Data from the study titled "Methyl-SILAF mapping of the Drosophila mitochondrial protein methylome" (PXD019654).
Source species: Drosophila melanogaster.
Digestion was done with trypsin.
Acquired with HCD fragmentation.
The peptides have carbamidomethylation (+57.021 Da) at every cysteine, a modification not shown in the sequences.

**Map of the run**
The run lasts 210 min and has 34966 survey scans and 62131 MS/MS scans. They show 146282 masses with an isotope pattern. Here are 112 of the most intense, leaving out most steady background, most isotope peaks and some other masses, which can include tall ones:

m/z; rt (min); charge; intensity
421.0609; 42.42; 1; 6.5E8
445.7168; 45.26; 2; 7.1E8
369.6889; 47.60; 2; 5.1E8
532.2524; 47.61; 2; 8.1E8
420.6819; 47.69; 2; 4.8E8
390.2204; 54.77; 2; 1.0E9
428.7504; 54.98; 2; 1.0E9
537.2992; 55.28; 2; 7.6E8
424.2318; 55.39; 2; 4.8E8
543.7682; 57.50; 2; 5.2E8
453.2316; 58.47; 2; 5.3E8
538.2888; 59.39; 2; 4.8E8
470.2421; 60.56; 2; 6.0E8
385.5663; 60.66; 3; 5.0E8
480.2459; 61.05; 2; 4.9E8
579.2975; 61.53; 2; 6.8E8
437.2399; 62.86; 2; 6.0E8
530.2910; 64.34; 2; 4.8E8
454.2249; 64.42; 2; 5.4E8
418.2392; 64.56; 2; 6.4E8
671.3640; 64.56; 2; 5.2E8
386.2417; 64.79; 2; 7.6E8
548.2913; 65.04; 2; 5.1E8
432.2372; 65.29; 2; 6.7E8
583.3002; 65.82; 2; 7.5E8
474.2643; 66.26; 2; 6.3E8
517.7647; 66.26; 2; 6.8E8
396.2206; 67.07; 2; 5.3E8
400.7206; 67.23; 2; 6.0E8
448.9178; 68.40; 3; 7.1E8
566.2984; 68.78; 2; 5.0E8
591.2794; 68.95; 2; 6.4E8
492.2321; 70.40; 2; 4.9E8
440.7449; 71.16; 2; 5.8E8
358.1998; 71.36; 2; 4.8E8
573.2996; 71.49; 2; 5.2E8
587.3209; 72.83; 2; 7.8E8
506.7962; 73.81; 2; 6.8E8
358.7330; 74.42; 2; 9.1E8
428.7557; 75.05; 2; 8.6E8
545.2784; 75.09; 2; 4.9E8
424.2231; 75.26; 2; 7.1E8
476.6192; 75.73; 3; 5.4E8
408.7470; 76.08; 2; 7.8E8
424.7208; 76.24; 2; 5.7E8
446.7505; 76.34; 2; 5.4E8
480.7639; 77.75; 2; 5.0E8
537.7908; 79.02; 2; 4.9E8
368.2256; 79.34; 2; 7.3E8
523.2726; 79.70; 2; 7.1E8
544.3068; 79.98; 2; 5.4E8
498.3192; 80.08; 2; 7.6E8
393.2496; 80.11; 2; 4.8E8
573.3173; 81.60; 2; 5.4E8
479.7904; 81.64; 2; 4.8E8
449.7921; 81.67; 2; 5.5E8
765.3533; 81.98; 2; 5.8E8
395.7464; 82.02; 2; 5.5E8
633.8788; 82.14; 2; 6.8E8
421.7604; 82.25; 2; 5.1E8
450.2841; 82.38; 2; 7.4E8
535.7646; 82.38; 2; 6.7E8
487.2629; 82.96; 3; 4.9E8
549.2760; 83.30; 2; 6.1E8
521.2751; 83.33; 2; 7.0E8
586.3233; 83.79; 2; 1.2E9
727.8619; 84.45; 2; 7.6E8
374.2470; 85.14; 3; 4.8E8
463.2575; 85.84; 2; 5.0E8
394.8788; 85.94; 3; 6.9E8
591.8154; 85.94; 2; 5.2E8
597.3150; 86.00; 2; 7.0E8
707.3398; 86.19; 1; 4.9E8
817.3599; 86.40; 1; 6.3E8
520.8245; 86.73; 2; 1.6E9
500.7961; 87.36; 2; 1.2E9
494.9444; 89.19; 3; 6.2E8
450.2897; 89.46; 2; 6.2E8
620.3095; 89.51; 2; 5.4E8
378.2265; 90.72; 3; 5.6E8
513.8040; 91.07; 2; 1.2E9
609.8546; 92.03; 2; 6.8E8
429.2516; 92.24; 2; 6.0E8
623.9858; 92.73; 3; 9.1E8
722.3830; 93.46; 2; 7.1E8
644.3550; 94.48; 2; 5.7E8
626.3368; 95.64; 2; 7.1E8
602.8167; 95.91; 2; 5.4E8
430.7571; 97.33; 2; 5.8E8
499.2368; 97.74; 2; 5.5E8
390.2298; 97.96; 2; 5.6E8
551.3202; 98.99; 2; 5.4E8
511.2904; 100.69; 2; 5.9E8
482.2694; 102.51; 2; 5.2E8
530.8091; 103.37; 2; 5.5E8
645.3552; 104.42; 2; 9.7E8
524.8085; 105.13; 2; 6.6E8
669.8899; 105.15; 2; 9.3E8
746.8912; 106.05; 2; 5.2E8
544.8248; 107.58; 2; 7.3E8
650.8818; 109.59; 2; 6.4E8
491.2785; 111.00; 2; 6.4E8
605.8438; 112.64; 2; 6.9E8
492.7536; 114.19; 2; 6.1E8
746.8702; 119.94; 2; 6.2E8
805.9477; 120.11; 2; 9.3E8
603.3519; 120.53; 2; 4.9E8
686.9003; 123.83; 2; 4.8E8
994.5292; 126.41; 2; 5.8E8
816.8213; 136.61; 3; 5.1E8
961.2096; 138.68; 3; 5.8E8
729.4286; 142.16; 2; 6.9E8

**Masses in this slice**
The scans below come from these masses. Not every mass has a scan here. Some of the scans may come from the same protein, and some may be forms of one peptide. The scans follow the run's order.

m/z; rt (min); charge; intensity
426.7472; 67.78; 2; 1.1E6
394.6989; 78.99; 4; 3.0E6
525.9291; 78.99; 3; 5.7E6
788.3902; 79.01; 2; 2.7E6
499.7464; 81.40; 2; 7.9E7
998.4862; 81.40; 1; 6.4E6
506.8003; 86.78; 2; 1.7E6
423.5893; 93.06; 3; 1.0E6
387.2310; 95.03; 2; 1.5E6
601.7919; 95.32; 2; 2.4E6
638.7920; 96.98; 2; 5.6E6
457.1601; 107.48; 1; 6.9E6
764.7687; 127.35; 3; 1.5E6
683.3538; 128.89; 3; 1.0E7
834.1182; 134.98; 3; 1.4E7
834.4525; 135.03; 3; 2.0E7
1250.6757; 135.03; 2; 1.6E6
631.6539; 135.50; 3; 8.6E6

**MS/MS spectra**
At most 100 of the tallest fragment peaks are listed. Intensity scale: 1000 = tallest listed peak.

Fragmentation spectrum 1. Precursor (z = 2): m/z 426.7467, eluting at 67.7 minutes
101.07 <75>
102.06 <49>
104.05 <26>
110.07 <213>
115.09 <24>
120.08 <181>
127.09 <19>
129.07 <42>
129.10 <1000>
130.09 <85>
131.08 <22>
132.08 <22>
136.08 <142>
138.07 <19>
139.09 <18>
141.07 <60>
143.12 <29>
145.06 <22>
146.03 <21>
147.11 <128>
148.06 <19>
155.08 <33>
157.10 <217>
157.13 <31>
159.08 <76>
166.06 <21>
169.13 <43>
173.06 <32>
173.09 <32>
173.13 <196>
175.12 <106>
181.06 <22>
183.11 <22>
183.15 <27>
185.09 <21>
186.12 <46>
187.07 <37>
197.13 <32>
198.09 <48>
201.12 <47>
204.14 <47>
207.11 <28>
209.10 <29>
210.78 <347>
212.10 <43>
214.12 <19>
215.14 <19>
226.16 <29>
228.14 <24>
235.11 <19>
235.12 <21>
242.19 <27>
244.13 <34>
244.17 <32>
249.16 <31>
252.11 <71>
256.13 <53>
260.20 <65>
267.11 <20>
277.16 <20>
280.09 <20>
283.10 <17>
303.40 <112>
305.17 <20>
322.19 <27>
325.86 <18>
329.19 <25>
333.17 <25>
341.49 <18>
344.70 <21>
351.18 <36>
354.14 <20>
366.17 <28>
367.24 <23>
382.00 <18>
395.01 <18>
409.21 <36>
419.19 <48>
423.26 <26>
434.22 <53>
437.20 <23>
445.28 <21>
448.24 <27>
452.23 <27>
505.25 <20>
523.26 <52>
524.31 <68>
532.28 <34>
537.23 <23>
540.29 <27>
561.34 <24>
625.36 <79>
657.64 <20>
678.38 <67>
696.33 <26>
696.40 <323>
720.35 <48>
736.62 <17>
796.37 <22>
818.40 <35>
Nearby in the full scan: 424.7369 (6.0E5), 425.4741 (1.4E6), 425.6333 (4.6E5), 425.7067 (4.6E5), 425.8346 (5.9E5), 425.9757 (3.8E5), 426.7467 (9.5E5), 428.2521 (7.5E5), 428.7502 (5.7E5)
Identified fragments:
- y1 +K, 147.11
- y2 +L, 260.20
- y3 +Y, 423.26
- y4 +T, 524.31
- y5 +T, 625.36
- y6 +A, 696.40
- b2 +GV, 157.10
- b3 +A, 228.14
- y1-NH3, 130.09
- y2-H2O, 242.19
- y6-H2O, 678.38
- b2-H2O, 139.09
- a2, 129.10
- internal TTY, 366.17
- internal ATTY, 437.20
- imm. Y, 136.08
Rank 1: GVATTYLK
Probability: 99%

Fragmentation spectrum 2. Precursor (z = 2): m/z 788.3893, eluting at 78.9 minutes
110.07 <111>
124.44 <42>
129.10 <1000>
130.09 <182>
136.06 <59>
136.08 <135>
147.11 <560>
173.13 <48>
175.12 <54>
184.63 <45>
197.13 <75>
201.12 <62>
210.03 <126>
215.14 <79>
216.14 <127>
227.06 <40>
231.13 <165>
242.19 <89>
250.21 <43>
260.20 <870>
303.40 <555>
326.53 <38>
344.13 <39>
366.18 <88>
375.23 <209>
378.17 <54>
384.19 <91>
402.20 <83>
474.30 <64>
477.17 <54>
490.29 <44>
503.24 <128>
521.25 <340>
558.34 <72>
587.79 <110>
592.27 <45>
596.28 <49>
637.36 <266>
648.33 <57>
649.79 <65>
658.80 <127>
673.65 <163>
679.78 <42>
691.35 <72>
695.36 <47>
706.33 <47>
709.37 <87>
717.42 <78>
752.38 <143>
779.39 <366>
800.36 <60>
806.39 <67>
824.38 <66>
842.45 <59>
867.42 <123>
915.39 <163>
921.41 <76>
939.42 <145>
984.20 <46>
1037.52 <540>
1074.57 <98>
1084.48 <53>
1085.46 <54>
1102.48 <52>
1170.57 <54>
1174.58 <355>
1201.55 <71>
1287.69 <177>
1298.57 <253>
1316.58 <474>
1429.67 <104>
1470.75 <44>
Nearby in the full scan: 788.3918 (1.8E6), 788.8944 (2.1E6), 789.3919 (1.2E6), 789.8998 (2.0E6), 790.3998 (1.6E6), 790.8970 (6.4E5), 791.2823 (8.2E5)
Identified fragments:
- y1 +K, 147.11
- y2 +I, 260.20
- y3 +D, 375.23
- y4 +V, 474.30
- y5 +Y, 637.36
- y6 +D, 752.38
- y7 +D, 867.42
- y9 +GI, 1037.52
- y10 +H, 1174.58
- y10²⁺, 587.79
- y12²⁺ +SK, 695.36
- b4, 402.20
- b6 +HG, 596.28
- b7 +I, 709.37
- b9 +DD, 939.42
- b10 +Y, 1102.48
- b11 +V, 1201.55
- b12 +D, 1316.58
- b12²⁺, 658.80
- b13 +I, 1429.67
- y1-H2O, 129.10
- y1-NH3, 130.09
- y2-H2O, 242.19
- b4-H2O, 384.19
- b5-H2O, 521.25
- b7-H2O, 691.35
- b8-H2O, 806.39
- b9-H2O, 921.41
- b10-H2O, 1084.48
- b10-NH3, 1085.46
- b11-H2O²⁺, 592.27
- b12-H2O, 1298.57
- b12-H2O²⁺, 649.79
- b13-H2O²⁺, 706.33
- prec-H2O²⁺, 779.39
- internal SK, 216.14
- internal DYV, 378.17
- imm. H, 110.07
- imm. Y, 136.08
Rank 1: EGSKHGIDDYVDIK
Probability: 99%

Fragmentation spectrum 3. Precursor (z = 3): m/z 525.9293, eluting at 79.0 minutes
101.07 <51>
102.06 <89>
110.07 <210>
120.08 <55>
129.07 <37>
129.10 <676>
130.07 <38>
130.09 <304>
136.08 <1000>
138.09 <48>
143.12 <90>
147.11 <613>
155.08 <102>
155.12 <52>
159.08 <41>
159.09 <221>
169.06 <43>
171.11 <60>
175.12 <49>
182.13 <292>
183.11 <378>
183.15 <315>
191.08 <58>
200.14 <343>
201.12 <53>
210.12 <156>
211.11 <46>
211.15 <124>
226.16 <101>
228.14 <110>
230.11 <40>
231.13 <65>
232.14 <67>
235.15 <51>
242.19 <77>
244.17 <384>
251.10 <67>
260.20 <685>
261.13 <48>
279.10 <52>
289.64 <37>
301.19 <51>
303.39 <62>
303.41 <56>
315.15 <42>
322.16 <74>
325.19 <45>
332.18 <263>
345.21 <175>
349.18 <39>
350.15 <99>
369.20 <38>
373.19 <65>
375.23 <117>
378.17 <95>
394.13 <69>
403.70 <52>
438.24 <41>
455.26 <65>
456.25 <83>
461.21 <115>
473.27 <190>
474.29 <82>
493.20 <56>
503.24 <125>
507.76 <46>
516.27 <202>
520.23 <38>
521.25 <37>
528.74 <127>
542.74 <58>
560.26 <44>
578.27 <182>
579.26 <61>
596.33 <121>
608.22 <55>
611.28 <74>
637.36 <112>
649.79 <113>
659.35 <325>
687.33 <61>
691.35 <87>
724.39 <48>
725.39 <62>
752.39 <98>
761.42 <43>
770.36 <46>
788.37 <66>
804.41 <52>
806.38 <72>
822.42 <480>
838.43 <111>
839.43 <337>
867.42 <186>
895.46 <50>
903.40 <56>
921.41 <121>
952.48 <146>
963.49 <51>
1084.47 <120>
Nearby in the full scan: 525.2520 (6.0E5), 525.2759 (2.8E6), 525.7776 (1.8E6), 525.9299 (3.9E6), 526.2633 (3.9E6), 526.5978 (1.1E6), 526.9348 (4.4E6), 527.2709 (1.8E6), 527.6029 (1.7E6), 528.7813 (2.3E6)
Same neutral mass as scan 2, in a different charge state and at about the same time. Shared peaks include that scan's y1, y2, y3, y4, y5, y6 and y7.
Identified fragments:
- y1 +K, 147.11
- y2 +I, 260.20
- y3 +D, 375.23
- y4 +V, 474.29
- y5 +Y, 637.36
- y6 +D, 752.39
- y7 +D, 867.42
- y1-H2O, 129.10
- y1-NH3, 130.09
- y2-H2O, 242.19
- b2-H2O, 169.06
- b5-H2O, 521.25
- b5-H2O²⁺, 261.13
- b6-H2O, 578.27
- b6-NH3, 579.26
- b6-H2O²⁺, 289.64
- b7-H2O, 691.35
- b8-H2O, 806.38
- b8-H2O²⁺, 403.70
- b9-H2O, 921.41
- b9-H2O²⁺, 461.21
- b10-H2O, 1084.47
- b10-H2O²⁺, 542.74
- b12-H2O²⁺, 649.79
- a1, 102.06
- a2, 159.08
- internal DYV, 378.17
- internal DDY, 394.13
- internal DDYV, 493.20
- imm. H, 110.07
- imm. Y, 136.08
Rank 1: EGSKHGIDDYVDIK
Probability: 99%

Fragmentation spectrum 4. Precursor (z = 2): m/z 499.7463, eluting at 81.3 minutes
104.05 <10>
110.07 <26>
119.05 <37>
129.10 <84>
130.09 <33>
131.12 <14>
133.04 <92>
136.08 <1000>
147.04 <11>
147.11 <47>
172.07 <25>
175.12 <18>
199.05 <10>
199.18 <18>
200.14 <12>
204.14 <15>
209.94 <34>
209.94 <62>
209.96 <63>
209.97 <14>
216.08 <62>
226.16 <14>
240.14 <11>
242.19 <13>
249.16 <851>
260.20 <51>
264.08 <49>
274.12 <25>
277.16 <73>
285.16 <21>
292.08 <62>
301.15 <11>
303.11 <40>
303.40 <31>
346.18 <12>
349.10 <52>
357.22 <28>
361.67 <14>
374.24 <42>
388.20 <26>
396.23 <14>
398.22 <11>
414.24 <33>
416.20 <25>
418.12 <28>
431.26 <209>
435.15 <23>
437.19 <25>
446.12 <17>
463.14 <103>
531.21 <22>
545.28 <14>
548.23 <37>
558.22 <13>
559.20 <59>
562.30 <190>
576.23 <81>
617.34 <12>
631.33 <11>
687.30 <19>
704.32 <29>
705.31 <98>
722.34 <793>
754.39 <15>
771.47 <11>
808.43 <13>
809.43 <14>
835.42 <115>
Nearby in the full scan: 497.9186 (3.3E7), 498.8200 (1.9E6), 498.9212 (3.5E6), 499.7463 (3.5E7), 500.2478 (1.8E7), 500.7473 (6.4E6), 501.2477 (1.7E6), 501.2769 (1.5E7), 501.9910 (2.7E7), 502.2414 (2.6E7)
Identified fragments:
- y1 +K, 147.11
- y2 +L, 260.20
- y3 +N, 374.24
- y4 +G, 431.26
- y5 +M, 562.30
- y6 +C, 722.34
- y6²⁺, 361.67
- y7 +I, 835.42
- b2 +YI, 277.16
- b3 +C, 437.19
- y1-H2O, 129.10
- y1-NH3, 130.09
- y2-H2O, 242.19
- y3-NH3, 357.22
- y4-NH3, 414.24
- y5-NH3, 545.28
- y6-NH3, 705.31
- a2, 249.16
- internal GN, 172.07
- internal CM-CO, 264.08
- internal IC, 274.12
- internal GNL, 285.16
- internal CM, 292.08
- internal MGN, 303.11
- internal CMG, 349.10
- internal MGNL, 416.20
- internal CMGN, 463.14
- imm. M, 104.05
- imm. C(cam), 133.04
- imm. Y, 136.08
Rank 1: YICMGNLK
Probability: 99%

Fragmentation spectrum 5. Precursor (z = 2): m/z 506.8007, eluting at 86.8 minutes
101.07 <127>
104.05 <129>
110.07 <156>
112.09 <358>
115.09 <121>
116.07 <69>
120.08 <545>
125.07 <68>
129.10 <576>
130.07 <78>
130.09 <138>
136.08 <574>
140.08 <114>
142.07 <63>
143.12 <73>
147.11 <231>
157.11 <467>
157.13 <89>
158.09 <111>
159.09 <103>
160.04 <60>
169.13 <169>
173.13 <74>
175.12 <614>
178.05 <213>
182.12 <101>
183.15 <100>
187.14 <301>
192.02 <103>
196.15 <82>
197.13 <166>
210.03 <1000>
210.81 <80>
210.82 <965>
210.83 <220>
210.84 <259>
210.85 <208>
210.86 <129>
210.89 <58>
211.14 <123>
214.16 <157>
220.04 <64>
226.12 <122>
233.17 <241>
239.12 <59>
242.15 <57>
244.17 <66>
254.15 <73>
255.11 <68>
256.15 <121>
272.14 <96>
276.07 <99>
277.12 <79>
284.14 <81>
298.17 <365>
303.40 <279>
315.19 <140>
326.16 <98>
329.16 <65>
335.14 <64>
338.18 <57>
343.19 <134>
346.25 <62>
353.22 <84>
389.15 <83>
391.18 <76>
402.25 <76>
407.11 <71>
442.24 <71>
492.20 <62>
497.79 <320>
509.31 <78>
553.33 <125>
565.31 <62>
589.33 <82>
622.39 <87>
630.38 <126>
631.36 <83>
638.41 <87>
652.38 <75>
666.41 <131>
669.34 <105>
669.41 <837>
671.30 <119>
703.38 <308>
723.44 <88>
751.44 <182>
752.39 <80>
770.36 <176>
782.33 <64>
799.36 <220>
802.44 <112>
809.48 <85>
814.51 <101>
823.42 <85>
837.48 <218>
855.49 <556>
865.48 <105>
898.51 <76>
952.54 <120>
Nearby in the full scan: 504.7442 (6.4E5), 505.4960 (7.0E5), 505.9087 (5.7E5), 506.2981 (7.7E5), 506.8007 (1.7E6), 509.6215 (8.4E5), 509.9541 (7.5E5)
Identified fragments: none
Rank 1: unidentified

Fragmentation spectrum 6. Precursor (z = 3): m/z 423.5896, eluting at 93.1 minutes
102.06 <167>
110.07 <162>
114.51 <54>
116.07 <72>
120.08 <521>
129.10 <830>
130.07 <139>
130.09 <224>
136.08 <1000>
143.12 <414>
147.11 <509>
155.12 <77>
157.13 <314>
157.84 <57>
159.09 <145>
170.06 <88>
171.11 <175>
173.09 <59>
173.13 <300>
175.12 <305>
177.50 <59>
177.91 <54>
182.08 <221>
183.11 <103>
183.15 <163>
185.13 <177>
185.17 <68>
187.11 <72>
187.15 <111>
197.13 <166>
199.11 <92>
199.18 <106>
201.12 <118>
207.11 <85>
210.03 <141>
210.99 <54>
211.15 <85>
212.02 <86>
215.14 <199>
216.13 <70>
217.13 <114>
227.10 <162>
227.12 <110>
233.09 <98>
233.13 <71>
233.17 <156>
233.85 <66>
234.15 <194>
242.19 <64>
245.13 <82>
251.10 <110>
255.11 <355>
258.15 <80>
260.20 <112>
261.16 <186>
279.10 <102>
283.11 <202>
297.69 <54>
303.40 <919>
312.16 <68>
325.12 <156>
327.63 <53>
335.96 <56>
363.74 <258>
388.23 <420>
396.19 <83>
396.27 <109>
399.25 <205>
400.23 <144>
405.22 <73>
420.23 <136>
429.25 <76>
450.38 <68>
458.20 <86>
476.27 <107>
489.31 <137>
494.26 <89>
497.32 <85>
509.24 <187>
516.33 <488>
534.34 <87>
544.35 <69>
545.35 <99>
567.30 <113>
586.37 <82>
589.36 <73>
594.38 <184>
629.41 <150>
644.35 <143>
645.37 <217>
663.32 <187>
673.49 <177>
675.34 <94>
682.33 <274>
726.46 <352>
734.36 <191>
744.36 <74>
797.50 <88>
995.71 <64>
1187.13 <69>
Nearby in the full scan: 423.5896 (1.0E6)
Identified fragments:
- y1 +R, 175.12
- y3 +VN, 388.23
- y4 +K, 516.33
- y5 +I, 629.41
- y6 +P, 726.46
- y6²⁺, 363.74
- y7 +A, 797.50
- y7²⁺, 399.25
- imm. F, 120.08
Rank 1: NPFLAPIKVNR
Probability: 99%

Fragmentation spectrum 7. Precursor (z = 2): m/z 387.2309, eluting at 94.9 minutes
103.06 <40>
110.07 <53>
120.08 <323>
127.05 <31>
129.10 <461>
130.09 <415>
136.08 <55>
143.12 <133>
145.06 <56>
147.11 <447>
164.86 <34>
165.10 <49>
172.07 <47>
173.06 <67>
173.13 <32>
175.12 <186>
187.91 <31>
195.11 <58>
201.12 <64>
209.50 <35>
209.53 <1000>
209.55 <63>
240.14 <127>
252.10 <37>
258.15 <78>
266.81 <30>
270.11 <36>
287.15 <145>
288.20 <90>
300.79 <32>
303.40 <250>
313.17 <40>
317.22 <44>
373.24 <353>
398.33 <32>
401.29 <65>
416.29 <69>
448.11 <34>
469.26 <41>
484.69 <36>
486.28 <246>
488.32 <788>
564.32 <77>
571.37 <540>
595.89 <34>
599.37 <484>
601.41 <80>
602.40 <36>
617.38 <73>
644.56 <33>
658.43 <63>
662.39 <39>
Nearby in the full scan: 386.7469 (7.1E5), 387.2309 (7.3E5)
Identified fragments: none
Rank 1: unidentified

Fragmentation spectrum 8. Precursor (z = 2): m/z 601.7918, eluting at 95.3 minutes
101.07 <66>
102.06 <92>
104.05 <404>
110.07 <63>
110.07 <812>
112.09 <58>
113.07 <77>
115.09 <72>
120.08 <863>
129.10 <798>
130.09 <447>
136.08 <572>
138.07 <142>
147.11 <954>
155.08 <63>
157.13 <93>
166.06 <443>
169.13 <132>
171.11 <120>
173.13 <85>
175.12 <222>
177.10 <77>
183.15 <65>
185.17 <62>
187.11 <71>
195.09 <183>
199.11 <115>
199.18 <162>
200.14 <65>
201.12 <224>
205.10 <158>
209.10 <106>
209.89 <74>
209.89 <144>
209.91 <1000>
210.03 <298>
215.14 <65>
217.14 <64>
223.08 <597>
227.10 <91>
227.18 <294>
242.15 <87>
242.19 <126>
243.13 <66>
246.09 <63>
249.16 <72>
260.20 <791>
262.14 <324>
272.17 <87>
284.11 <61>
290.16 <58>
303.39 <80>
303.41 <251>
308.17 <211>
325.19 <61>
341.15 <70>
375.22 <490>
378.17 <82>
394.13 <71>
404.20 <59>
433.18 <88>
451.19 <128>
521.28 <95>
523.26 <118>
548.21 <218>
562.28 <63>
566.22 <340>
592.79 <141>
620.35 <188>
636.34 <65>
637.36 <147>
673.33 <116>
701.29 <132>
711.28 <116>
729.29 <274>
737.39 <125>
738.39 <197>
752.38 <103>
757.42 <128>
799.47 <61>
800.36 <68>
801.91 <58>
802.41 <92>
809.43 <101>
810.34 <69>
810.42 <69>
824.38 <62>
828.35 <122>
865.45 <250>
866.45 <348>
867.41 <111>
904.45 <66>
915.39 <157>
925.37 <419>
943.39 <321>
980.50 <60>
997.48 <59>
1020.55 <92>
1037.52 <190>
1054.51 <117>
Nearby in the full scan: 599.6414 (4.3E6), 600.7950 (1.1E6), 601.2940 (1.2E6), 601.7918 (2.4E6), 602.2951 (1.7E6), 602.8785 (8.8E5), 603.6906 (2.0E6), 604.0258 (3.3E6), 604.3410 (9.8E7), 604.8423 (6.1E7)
Against scan 2, this peptide measures about 373.20 Da lighter. Recurring here: that scan's y1, y2, y3, y5, y6, y7 and y9. Shifted by that mass: scan 2's b6 to 223.08 (b2 here), b9 to 566.22 (b5 here), b10 to 729.29 (b6 here), b11 to 828.35 (b7 here), b12 to 943.39 (b8 here).
Identified fragments:
- y1 +K, 147.11
- y2 +I, 260.20
- y3 +D, 375.22
- y5 +YV, 637.36
- y6 +D, 752.38
- y7 +D, 867.41
- y8 +I, 980.50
- y9 +G, 1037.52
- b1 +(fo)-H, 166.06
- b2 +G, 223.08
- b4 +ID, 451.19
- b5 +D, 566.22
- b6 +Y, 729.29
- b7 +V, 828.35
- b8 +D, 943.39
- y1-H2O, 129.10
- y1-NH3, 130.09
- y2-H2O, 242.19
- b4-H2O, 433.18
- b5-H2O, 548.21
- b6-H2O, 711.28
- b7-H2O, 810.34
- b8-H2O, 925.37
- a1, 138.07
- a2, 195.09
- a3, 308.17
- a6, 701.29
- a7, 800.36
- a8, 915.39
- prec-H2O²⁺, 592.79
- internal GI, 171.11
- internal DYV, 378.17
- internal DDY, 394.13
- imm. H, 110.07
- imm. Y, 136.08
Rank 1: (fo)-HGIDDYVDIK
Probability: 90%

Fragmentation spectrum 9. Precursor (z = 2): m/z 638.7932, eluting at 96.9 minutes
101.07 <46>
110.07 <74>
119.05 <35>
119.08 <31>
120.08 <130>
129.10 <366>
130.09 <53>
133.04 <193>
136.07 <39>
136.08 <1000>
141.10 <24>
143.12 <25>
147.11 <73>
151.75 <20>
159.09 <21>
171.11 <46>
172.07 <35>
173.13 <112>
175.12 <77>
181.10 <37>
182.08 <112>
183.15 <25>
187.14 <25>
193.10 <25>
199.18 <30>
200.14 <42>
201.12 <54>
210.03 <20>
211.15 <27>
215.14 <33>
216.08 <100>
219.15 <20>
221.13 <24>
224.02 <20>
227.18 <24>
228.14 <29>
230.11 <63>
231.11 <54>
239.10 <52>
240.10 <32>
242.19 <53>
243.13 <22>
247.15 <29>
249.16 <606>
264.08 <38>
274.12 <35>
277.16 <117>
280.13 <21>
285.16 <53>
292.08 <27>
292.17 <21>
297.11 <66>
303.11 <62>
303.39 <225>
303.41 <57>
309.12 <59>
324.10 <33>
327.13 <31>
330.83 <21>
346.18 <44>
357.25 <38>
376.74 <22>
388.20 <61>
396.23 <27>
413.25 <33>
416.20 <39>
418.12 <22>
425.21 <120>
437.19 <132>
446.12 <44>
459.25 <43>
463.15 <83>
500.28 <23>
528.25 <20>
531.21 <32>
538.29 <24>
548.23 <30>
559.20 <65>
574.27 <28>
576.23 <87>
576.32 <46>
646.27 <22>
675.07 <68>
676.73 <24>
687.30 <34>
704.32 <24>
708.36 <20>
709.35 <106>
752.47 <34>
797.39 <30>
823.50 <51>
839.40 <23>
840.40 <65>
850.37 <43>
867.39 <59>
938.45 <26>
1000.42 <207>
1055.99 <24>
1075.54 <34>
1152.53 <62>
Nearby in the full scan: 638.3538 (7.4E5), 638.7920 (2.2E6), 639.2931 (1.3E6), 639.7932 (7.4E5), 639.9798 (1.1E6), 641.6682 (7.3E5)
Compared with scan 4, the neutral mass is about 278.09 Da heavier. Shared peaks include scan 4's b2 and b3. Shifted by that mass: that scan's y1 to 425.21 (y3 here), y2 to 538.29 (y4 here), y4 to 709.35 (y6 here), y5 to 840.40 (y7 here), y6 to 1000.42 (y8 here).
Identified fragments:
- y2 +YD, 297.11
- y3 +K, 425.21
- y4 +L, 538.29
- y6 +GN, 709.35
- y7 +M, 840.40
- y8 +C, 1000.42
- b2 +YI, 277.16
- b3 +C, 437.19
- y6-H2O²⁺, 346.18
- a2, 249.16
- internal GNL, 285.16
- internal MGN, 303.11
- internal GNLK, 413.25
- internal MGNL, 416.20
- internal CMGN, 463.15
- imm. C(cam), 133.04
- imm. Y, 136.08
Rank 1: YICMGNLKYD
Probability: 99%

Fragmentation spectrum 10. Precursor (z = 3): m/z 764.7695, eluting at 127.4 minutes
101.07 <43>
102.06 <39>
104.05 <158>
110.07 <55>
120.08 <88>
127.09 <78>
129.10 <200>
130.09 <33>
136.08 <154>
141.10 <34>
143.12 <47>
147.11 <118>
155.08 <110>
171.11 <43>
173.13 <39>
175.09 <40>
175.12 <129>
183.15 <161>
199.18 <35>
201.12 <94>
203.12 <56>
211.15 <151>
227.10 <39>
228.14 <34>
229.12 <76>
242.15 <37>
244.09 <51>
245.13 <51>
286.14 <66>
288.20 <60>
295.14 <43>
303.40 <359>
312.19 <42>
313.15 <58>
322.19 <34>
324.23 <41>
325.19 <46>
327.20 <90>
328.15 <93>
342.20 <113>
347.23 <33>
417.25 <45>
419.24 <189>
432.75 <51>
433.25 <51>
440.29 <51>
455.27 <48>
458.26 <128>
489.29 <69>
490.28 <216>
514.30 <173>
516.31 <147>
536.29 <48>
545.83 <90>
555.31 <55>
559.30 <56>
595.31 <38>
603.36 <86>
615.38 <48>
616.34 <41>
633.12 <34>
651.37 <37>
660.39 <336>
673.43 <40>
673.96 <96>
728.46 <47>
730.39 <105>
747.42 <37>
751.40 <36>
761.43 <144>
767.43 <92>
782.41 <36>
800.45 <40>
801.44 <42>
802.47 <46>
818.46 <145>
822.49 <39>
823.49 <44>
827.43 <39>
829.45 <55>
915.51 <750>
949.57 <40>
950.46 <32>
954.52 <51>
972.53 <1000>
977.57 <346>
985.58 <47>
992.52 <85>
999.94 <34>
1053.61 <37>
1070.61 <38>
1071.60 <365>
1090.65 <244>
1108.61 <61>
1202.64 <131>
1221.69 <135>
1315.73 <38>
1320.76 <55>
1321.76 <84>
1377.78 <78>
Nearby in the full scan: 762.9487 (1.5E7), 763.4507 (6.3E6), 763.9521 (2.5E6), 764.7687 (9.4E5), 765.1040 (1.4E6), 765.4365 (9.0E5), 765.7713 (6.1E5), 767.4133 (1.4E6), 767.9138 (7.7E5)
Identified fragments:
- y1 +R, 175.12
- y2 +F, 322.19
- y3 +P, 419.24
- y4 +A, 490.28
- y5 +L, 603.36
- y6 +G, 660.39
- y7 +T, 761.43
- y8 +G, 818.46
- y9 +P, 915.51
- y9²⁺, 458.26
- y10 +G, 972.53
- y11 +V, 1071.60
- y12 +M, 1202.64
- y13 +I, 1315.73
- b2 +LP, 211.15
- b3 +T, 312.19
- b4 +K, 440.29
- b7 +PET, 767.43
- b8²⁺ +P, 432.75
- b9 +I, 977.57
- b9²⁺, 489.29
- b10 +I, 1090.65
- b10²⁺, 545.83
- b11 +M, 1221.69
- b12 +V, 1320.76
- b13 +G, 1377.78
- y8-H2O, 800.45
- y10-H2O, 954.52
- a2, 183.15
- a9, 949.57
- internal GP-CO, 127.09
- internal GL-CO, 143.12
- internal GP, 155.08
- internal GL, 171.11
- internal PE, 227.10
- internal GLA, 242.15
- internal IM, 245.13
- internal GPGT, 313.15
- internal PII, 324.23
- internal PTK, 327.20
- internal PET, 328.15
- internal PIIM, 455.27
- internal PETPII, 651.37
- imm. E, 102.06
- imm. M, 104.05
- imm. F, 120.08
- b8²⁺ M+1, 433.25
- b12 M+1, 1321.76
Rank 1: LPTKPETPIIMVGPGTGLAPFR
Probability: 99%

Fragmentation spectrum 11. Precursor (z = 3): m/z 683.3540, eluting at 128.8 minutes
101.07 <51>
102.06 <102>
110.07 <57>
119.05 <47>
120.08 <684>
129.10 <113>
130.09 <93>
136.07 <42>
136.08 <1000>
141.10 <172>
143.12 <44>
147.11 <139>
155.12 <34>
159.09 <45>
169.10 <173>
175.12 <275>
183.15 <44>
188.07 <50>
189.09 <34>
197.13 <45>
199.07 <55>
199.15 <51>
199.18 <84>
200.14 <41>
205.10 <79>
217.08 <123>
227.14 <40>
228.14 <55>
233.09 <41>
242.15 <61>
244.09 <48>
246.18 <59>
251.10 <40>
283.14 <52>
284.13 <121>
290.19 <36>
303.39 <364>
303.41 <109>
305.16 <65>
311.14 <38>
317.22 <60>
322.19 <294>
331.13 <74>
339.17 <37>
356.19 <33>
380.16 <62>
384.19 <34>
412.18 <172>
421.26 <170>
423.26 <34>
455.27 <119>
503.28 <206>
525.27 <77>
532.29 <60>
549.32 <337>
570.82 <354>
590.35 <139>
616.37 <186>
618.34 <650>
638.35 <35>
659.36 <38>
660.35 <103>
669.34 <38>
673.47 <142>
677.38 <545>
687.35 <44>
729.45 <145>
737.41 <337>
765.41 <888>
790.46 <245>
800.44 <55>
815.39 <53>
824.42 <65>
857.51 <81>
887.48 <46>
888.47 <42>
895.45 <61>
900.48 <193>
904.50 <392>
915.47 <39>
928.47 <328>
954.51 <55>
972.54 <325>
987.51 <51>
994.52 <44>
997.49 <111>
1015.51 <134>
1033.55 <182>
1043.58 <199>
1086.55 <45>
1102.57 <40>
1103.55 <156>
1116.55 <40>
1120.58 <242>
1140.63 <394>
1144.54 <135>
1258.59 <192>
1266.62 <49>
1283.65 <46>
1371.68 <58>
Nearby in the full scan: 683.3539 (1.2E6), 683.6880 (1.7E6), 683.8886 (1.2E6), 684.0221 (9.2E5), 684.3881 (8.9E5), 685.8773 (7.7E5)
Identified fragments:
- y1 +R, 175.12
- y2 +F, 322.19
- y3 +V, 421.26
- y4 +Q, 549.32
- y5 +Q, 677.38
- y6 +L, 790.46
- y7 +N, 904.50
- y8 +E, 1033.55
- y9 +S, 1120.58
- y10 +Y, 1283.65
- b5, 455.27
- b6 +Y, 618.34
- b7 +F, 765.41
- b8 +Y, 928.47
- b9 +S, 1015.51
- b10 +E, 1144.54
- b11 +N, 1258.59
- b12 +L, 1371.68
- y2-NH3, 305.16
- y4-NH3, 532.29
- y5-NH3, 660.35
- y7-NH3, 887.48
- y9-H2O, 1102.57
- y9-NH3, 1103.55
- y10-NH3, 1266.62
- b9-H2O, 997.49
- a6, 590.35
- a7, 737.41
- a8, 900.48
- a9, 987.51
- a10, 1116.55
- internal SE-CO, 189.09
- internal SE-H2O, 199.07
- internal NL-CO, 200.14
- internal SE, 217.08
- internal NL, 228.14
- internal YS-H2O, 233.09
- internal LQ, 242.15
- internal EN, 244.09
- internal YS, 251.10
- internal YF-CO, 283.14
- internal YF, 311.14
- internal SEN, 331.13
- internal NLQ, 356.19
- imm. Q, 101.07
- imm. E, 102.06
- imm. F, 120.08
- imm. Y, 136.08
Rank 1: RGLAGYFYSENLQQVFR
Probability: 99%

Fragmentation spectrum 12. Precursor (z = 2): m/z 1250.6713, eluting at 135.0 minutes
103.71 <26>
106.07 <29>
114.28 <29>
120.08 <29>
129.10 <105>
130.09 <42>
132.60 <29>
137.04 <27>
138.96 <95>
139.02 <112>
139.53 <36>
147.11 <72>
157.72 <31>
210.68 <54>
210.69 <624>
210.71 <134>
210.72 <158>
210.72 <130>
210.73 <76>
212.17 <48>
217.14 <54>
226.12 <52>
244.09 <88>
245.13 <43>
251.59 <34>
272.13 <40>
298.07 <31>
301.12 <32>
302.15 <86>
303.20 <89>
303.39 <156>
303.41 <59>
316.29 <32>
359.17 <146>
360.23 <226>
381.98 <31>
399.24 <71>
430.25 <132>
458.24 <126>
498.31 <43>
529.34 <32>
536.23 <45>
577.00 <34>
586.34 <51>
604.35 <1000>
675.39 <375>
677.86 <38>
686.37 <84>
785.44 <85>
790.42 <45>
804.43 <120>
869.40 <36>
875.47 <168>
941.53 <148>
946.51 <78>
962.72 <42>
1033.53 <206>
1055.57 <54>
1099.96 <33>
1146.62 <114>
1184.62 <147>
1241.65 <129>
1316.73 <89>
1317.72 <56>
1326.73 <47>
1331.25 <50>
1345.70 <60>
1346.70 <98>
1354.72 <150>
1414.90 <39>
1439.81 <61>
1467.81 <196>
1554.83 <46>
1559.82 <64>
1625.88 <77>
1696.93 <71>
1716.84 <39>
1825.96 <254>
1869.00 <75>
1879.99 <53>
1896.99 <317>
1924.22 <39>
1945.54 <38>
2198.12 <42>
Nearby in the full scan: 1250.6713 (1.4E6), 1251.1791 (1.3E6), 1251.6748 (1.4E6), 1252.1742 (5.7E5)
Identified fragments:
- y1 +K, 147.11
- y3 +GV, 303.20
- y4 +G, 360.23
- y6 +PF, 604.35
- y7 +A, 675.39
- y8 +E, 804.43
- y9 +A, 875.47
- y10 +A, 946.51
- y11 +S, 1033.53
- y12 +I, 1146.62
- y14 +GI, 1316.73
- y16 +NE, 1559.82
- b3 +RLE, 399.24
- b4 +V, 498.31
- b6 +GM, 686.37
- b7 +V, 785.44
- b9 +GV, 941.53
- b10 +N, 1055.57
- b11 +E, 1184.62
- b12 +G, 1241.65
- b13 +I, 1354.72
- b13²⁺, 677.86
- b14 +I, 1467.81
- b15 +S, 1554.83
- b16 +A, 1625.88
- b17 +A, 1696.93
- b18 +E, 1825.96
- b19 +A, 1896.99
- y1-H2O, 129.10
- y1-NH3, 130.09
- a13, 1326.73
- a14, 1439.81
- a19, 1869.00
- internal PF-CO, 217.14
- internal NE, 244.09
- internal PF, 245.13
- internal AAE, 272.13
- internal NEG, 301.12
- internal PFG, 302.15
- internal PFGG, 359.17
- internal PFGGV, 458.24
- imm. F, 120.08
Rank 1: RLEVGMVGVNEGIISAAEAPFGGVK
Probability: 99%

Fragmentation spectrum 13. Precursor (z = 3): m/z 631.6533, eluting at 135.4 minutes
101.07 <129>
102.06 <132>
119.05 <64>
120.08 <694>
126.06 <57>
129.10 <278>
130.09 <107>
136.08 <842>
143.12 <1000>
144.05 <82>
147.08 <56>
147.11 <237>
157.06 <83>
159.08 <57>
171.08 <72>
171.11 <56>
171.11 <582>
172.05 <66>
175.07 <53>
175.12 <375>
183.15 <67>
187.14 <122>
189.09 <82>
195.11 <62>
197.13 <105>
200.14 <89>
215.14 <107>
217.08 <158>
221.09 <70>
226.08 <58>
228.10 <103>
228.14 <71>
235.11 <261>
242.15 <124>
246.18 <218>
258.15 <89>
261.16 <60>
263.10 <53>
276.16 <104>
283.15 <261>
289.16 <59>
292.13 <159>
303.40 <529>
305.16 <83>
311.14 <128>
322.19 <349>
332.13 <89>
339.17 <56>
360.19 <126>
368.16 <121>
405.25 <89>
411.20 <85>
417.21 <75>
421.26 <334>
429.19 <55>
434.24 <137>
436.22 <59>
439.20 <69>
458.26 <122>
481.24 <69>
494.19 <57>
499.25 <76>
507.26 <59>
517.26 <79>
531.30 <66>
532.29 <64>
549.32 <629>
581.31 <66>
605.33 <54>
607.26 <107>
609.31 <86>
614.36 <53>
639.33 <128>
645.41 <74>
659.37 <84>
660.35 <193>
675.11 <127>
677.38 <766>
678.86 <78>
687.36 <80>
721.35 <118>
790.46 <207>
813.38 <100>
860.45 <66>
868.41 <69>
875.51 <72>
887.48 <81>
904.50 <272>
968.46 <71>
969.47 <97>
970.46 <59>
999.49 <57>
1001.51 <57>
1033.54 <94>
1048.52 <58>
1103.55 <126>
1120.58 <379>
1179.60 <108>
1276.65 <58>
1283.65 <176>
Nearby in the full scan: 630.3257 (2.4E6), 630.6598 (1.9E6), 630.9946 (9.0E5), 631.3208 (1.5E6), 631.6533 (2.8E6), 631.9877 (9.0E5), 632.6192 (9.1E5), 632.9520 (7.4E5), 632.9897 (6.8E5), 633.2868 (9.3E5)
Identified fragments:
- y1 +R, 175.12
- y2 +F, 322.19
- y3 +V, 421.26
- y4 +Q, 549.32
- y5 +Q, 677.38
- y6 +L, 790.46
- y7 +N, 904.50
- y8 +E, 1033.54
- y9 +S, 1120.58
- y10 +Y, 1283.65
- b2 +GL, 171.11
- b3 +A, 242.15
- b6 +GYF, 609.31
- y2-NH3, 305.16
- y4-H2O, 531.30
- y4-NH3, 532.29
- y5-NH3, 660.35
- y7-NH3, 887.48
- y9-NH3, 1103.55
- a2, 143.12
- a6, 581.31
- internal SE-CO, 189.09
- internal NL-CO, 200.14
- internal SE, 217.08
- internal GY, 221.09
- internal NL, 228.14
- internal YF-CO, 283.15
- internal AGY, 292.13
- internal YF, 311.14
- internal GYF, 368.16
- internal AGYF, 439.20
- internal YSEN, 494.19
- imm. Q, 101.07
- imm. E, 102.06
- imm. F, 120.08
- imm. Y, 136.08
Rank 1: GLAGYFYSENLQQVFR selected as M+1
Probability: 99%

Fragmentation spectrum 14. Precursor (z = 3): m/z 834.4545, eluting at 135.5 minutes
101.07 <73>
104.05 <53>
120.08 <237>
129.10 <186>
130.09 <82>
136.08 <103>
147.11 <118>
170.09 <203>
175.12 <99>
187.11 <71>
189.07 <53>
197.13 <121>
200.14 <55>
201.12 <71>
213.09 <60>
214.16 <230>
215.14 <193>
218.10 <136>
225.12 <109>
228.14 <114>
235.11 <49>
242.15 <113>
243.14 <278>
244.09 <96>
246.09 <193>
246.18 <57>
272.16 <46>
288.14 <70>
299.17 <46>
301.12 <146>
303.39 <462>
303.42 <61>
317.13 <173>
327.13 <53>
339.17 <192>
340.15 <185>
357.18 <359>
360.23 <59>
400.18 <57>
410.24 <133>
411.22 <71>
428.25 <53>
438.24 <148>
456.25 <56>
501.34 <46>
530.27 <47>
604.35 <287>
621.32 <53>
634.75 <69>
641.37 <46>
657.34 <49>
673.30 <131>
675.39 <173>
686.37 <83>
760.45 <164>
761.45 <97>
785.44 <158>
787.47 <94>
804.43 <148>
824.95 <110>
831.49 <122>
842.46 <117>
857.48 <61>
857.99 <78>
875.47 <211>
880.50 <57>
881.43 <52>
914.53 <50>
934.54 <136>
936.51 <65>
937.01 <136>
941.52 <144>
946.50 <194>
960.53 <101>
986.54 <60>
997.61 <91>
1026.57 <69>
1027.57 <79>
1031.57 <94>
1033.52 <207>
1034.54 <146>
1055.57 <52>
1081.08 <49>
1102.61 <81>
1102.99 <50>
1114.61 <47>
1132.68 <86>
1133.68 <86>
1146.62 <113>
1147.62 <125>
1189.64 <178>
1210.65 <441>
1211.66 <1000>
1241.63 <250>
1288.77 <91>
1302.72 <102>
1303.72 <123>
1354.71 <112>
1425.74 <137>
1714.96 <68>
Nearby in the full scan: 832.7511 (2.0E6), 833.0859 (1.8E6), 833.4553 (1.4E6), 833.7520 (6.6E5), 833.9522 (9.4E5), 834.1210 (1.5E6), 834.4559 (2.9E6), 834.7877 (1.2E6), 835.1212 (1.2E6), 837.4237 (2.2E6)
Identified fragments:
- y1 +K, 147.11
- y2 +V, 246.18
- y4 +GG, 360.23
- y6 +PF, 604.35
- y7 +A, 675.39
- y8 +E, 804.43
- y9 +A, 875.47
- y9²⁺, 438.24
- y10 +A, 946.50
- y12 +IS, 1146.62
- b6, 686.37
- b7 +V, 785.44
- b8 +G, 842.46
- b9 +V, 941.52
- b10 +N, 1055.57
- b12 +EG, 1241.63
- b12²⁺, 621.32
- b13 +I, 1354.71
- y1-H2O, 129.10
- y1-NH3, 130.09
- a10, 1027.57
- internal ISA, 272.16
- internal VGM, 288.14
- internal NEG, 301.12
- internal GVNE, 400.18
- imm. M, 104.05
- imm. F, 120.08
- y12 M+1, 1147.62
Rank 1: RLEVGMVGVNEGIISAAEAPFGGVK selected as M+1
Probability: 99%

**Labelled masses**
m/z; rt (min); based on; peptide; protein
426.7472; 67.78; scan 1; GVATTYLK; Cpr
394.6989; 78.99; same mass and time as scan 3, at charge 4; EGSKHGIDDYVDIK; Ssadh
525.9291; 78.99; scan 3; EGSKHGIDDYVDIK; Ssadh
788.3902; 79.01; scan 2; EGSKHGIDDYVDIK; Ssadh
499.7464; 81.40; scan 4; YICMGNLK; Ssadh
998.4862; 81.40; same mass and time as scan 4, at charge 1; YICMGNLK; Ssadh
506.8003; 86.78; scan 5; no label; -
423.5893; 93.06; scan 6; NPFLAPIKVNR; Cpr
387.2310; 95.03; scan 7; no label; -
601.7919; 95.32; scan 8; (fo)-HGIDDYVDIK; Ssadh
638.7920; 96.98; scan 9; YICMGNLKYD; Ssadh
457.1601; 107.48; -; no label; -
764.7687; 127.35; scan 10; LPTKPETPIIMVGPGTGLAPFR; Cpr
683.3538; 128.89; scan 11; RGLAGYFYSENLQQVFR; Ssadh
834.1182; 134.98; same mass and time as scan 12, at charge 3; RLEVGMVGVNEGIISAAEAPFGGVK; Ssadh
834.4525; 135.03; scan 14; RLEVGMVGVNEGIISAAEAPFGGVK selected as M+1; Ssadh
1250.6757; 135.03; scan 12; RLEVGMVGVNEGIISAAEAPFGGVK; Ssadh
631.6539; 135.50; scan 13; GLAGYFYSENLQQVFR selected as M+1; Ssadh

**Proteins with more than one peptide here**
- Scans 1, 6 and 10: 3 peptides of NADPH--cytochrome P450 reductase (Cpr, Q27597). These scans cover residues 284-294, 492-499 and 522-543 of its 679 residues.
- Scans 2, 3, 4, 8, 9, 11, 12, 13 and 14: 7 peptides of Succinate-semialdehyde dehydrogenase (Ssadh, Q9VBP6). These scans cover residues 435-451, 455-479 and 486-509 of its 509 residues.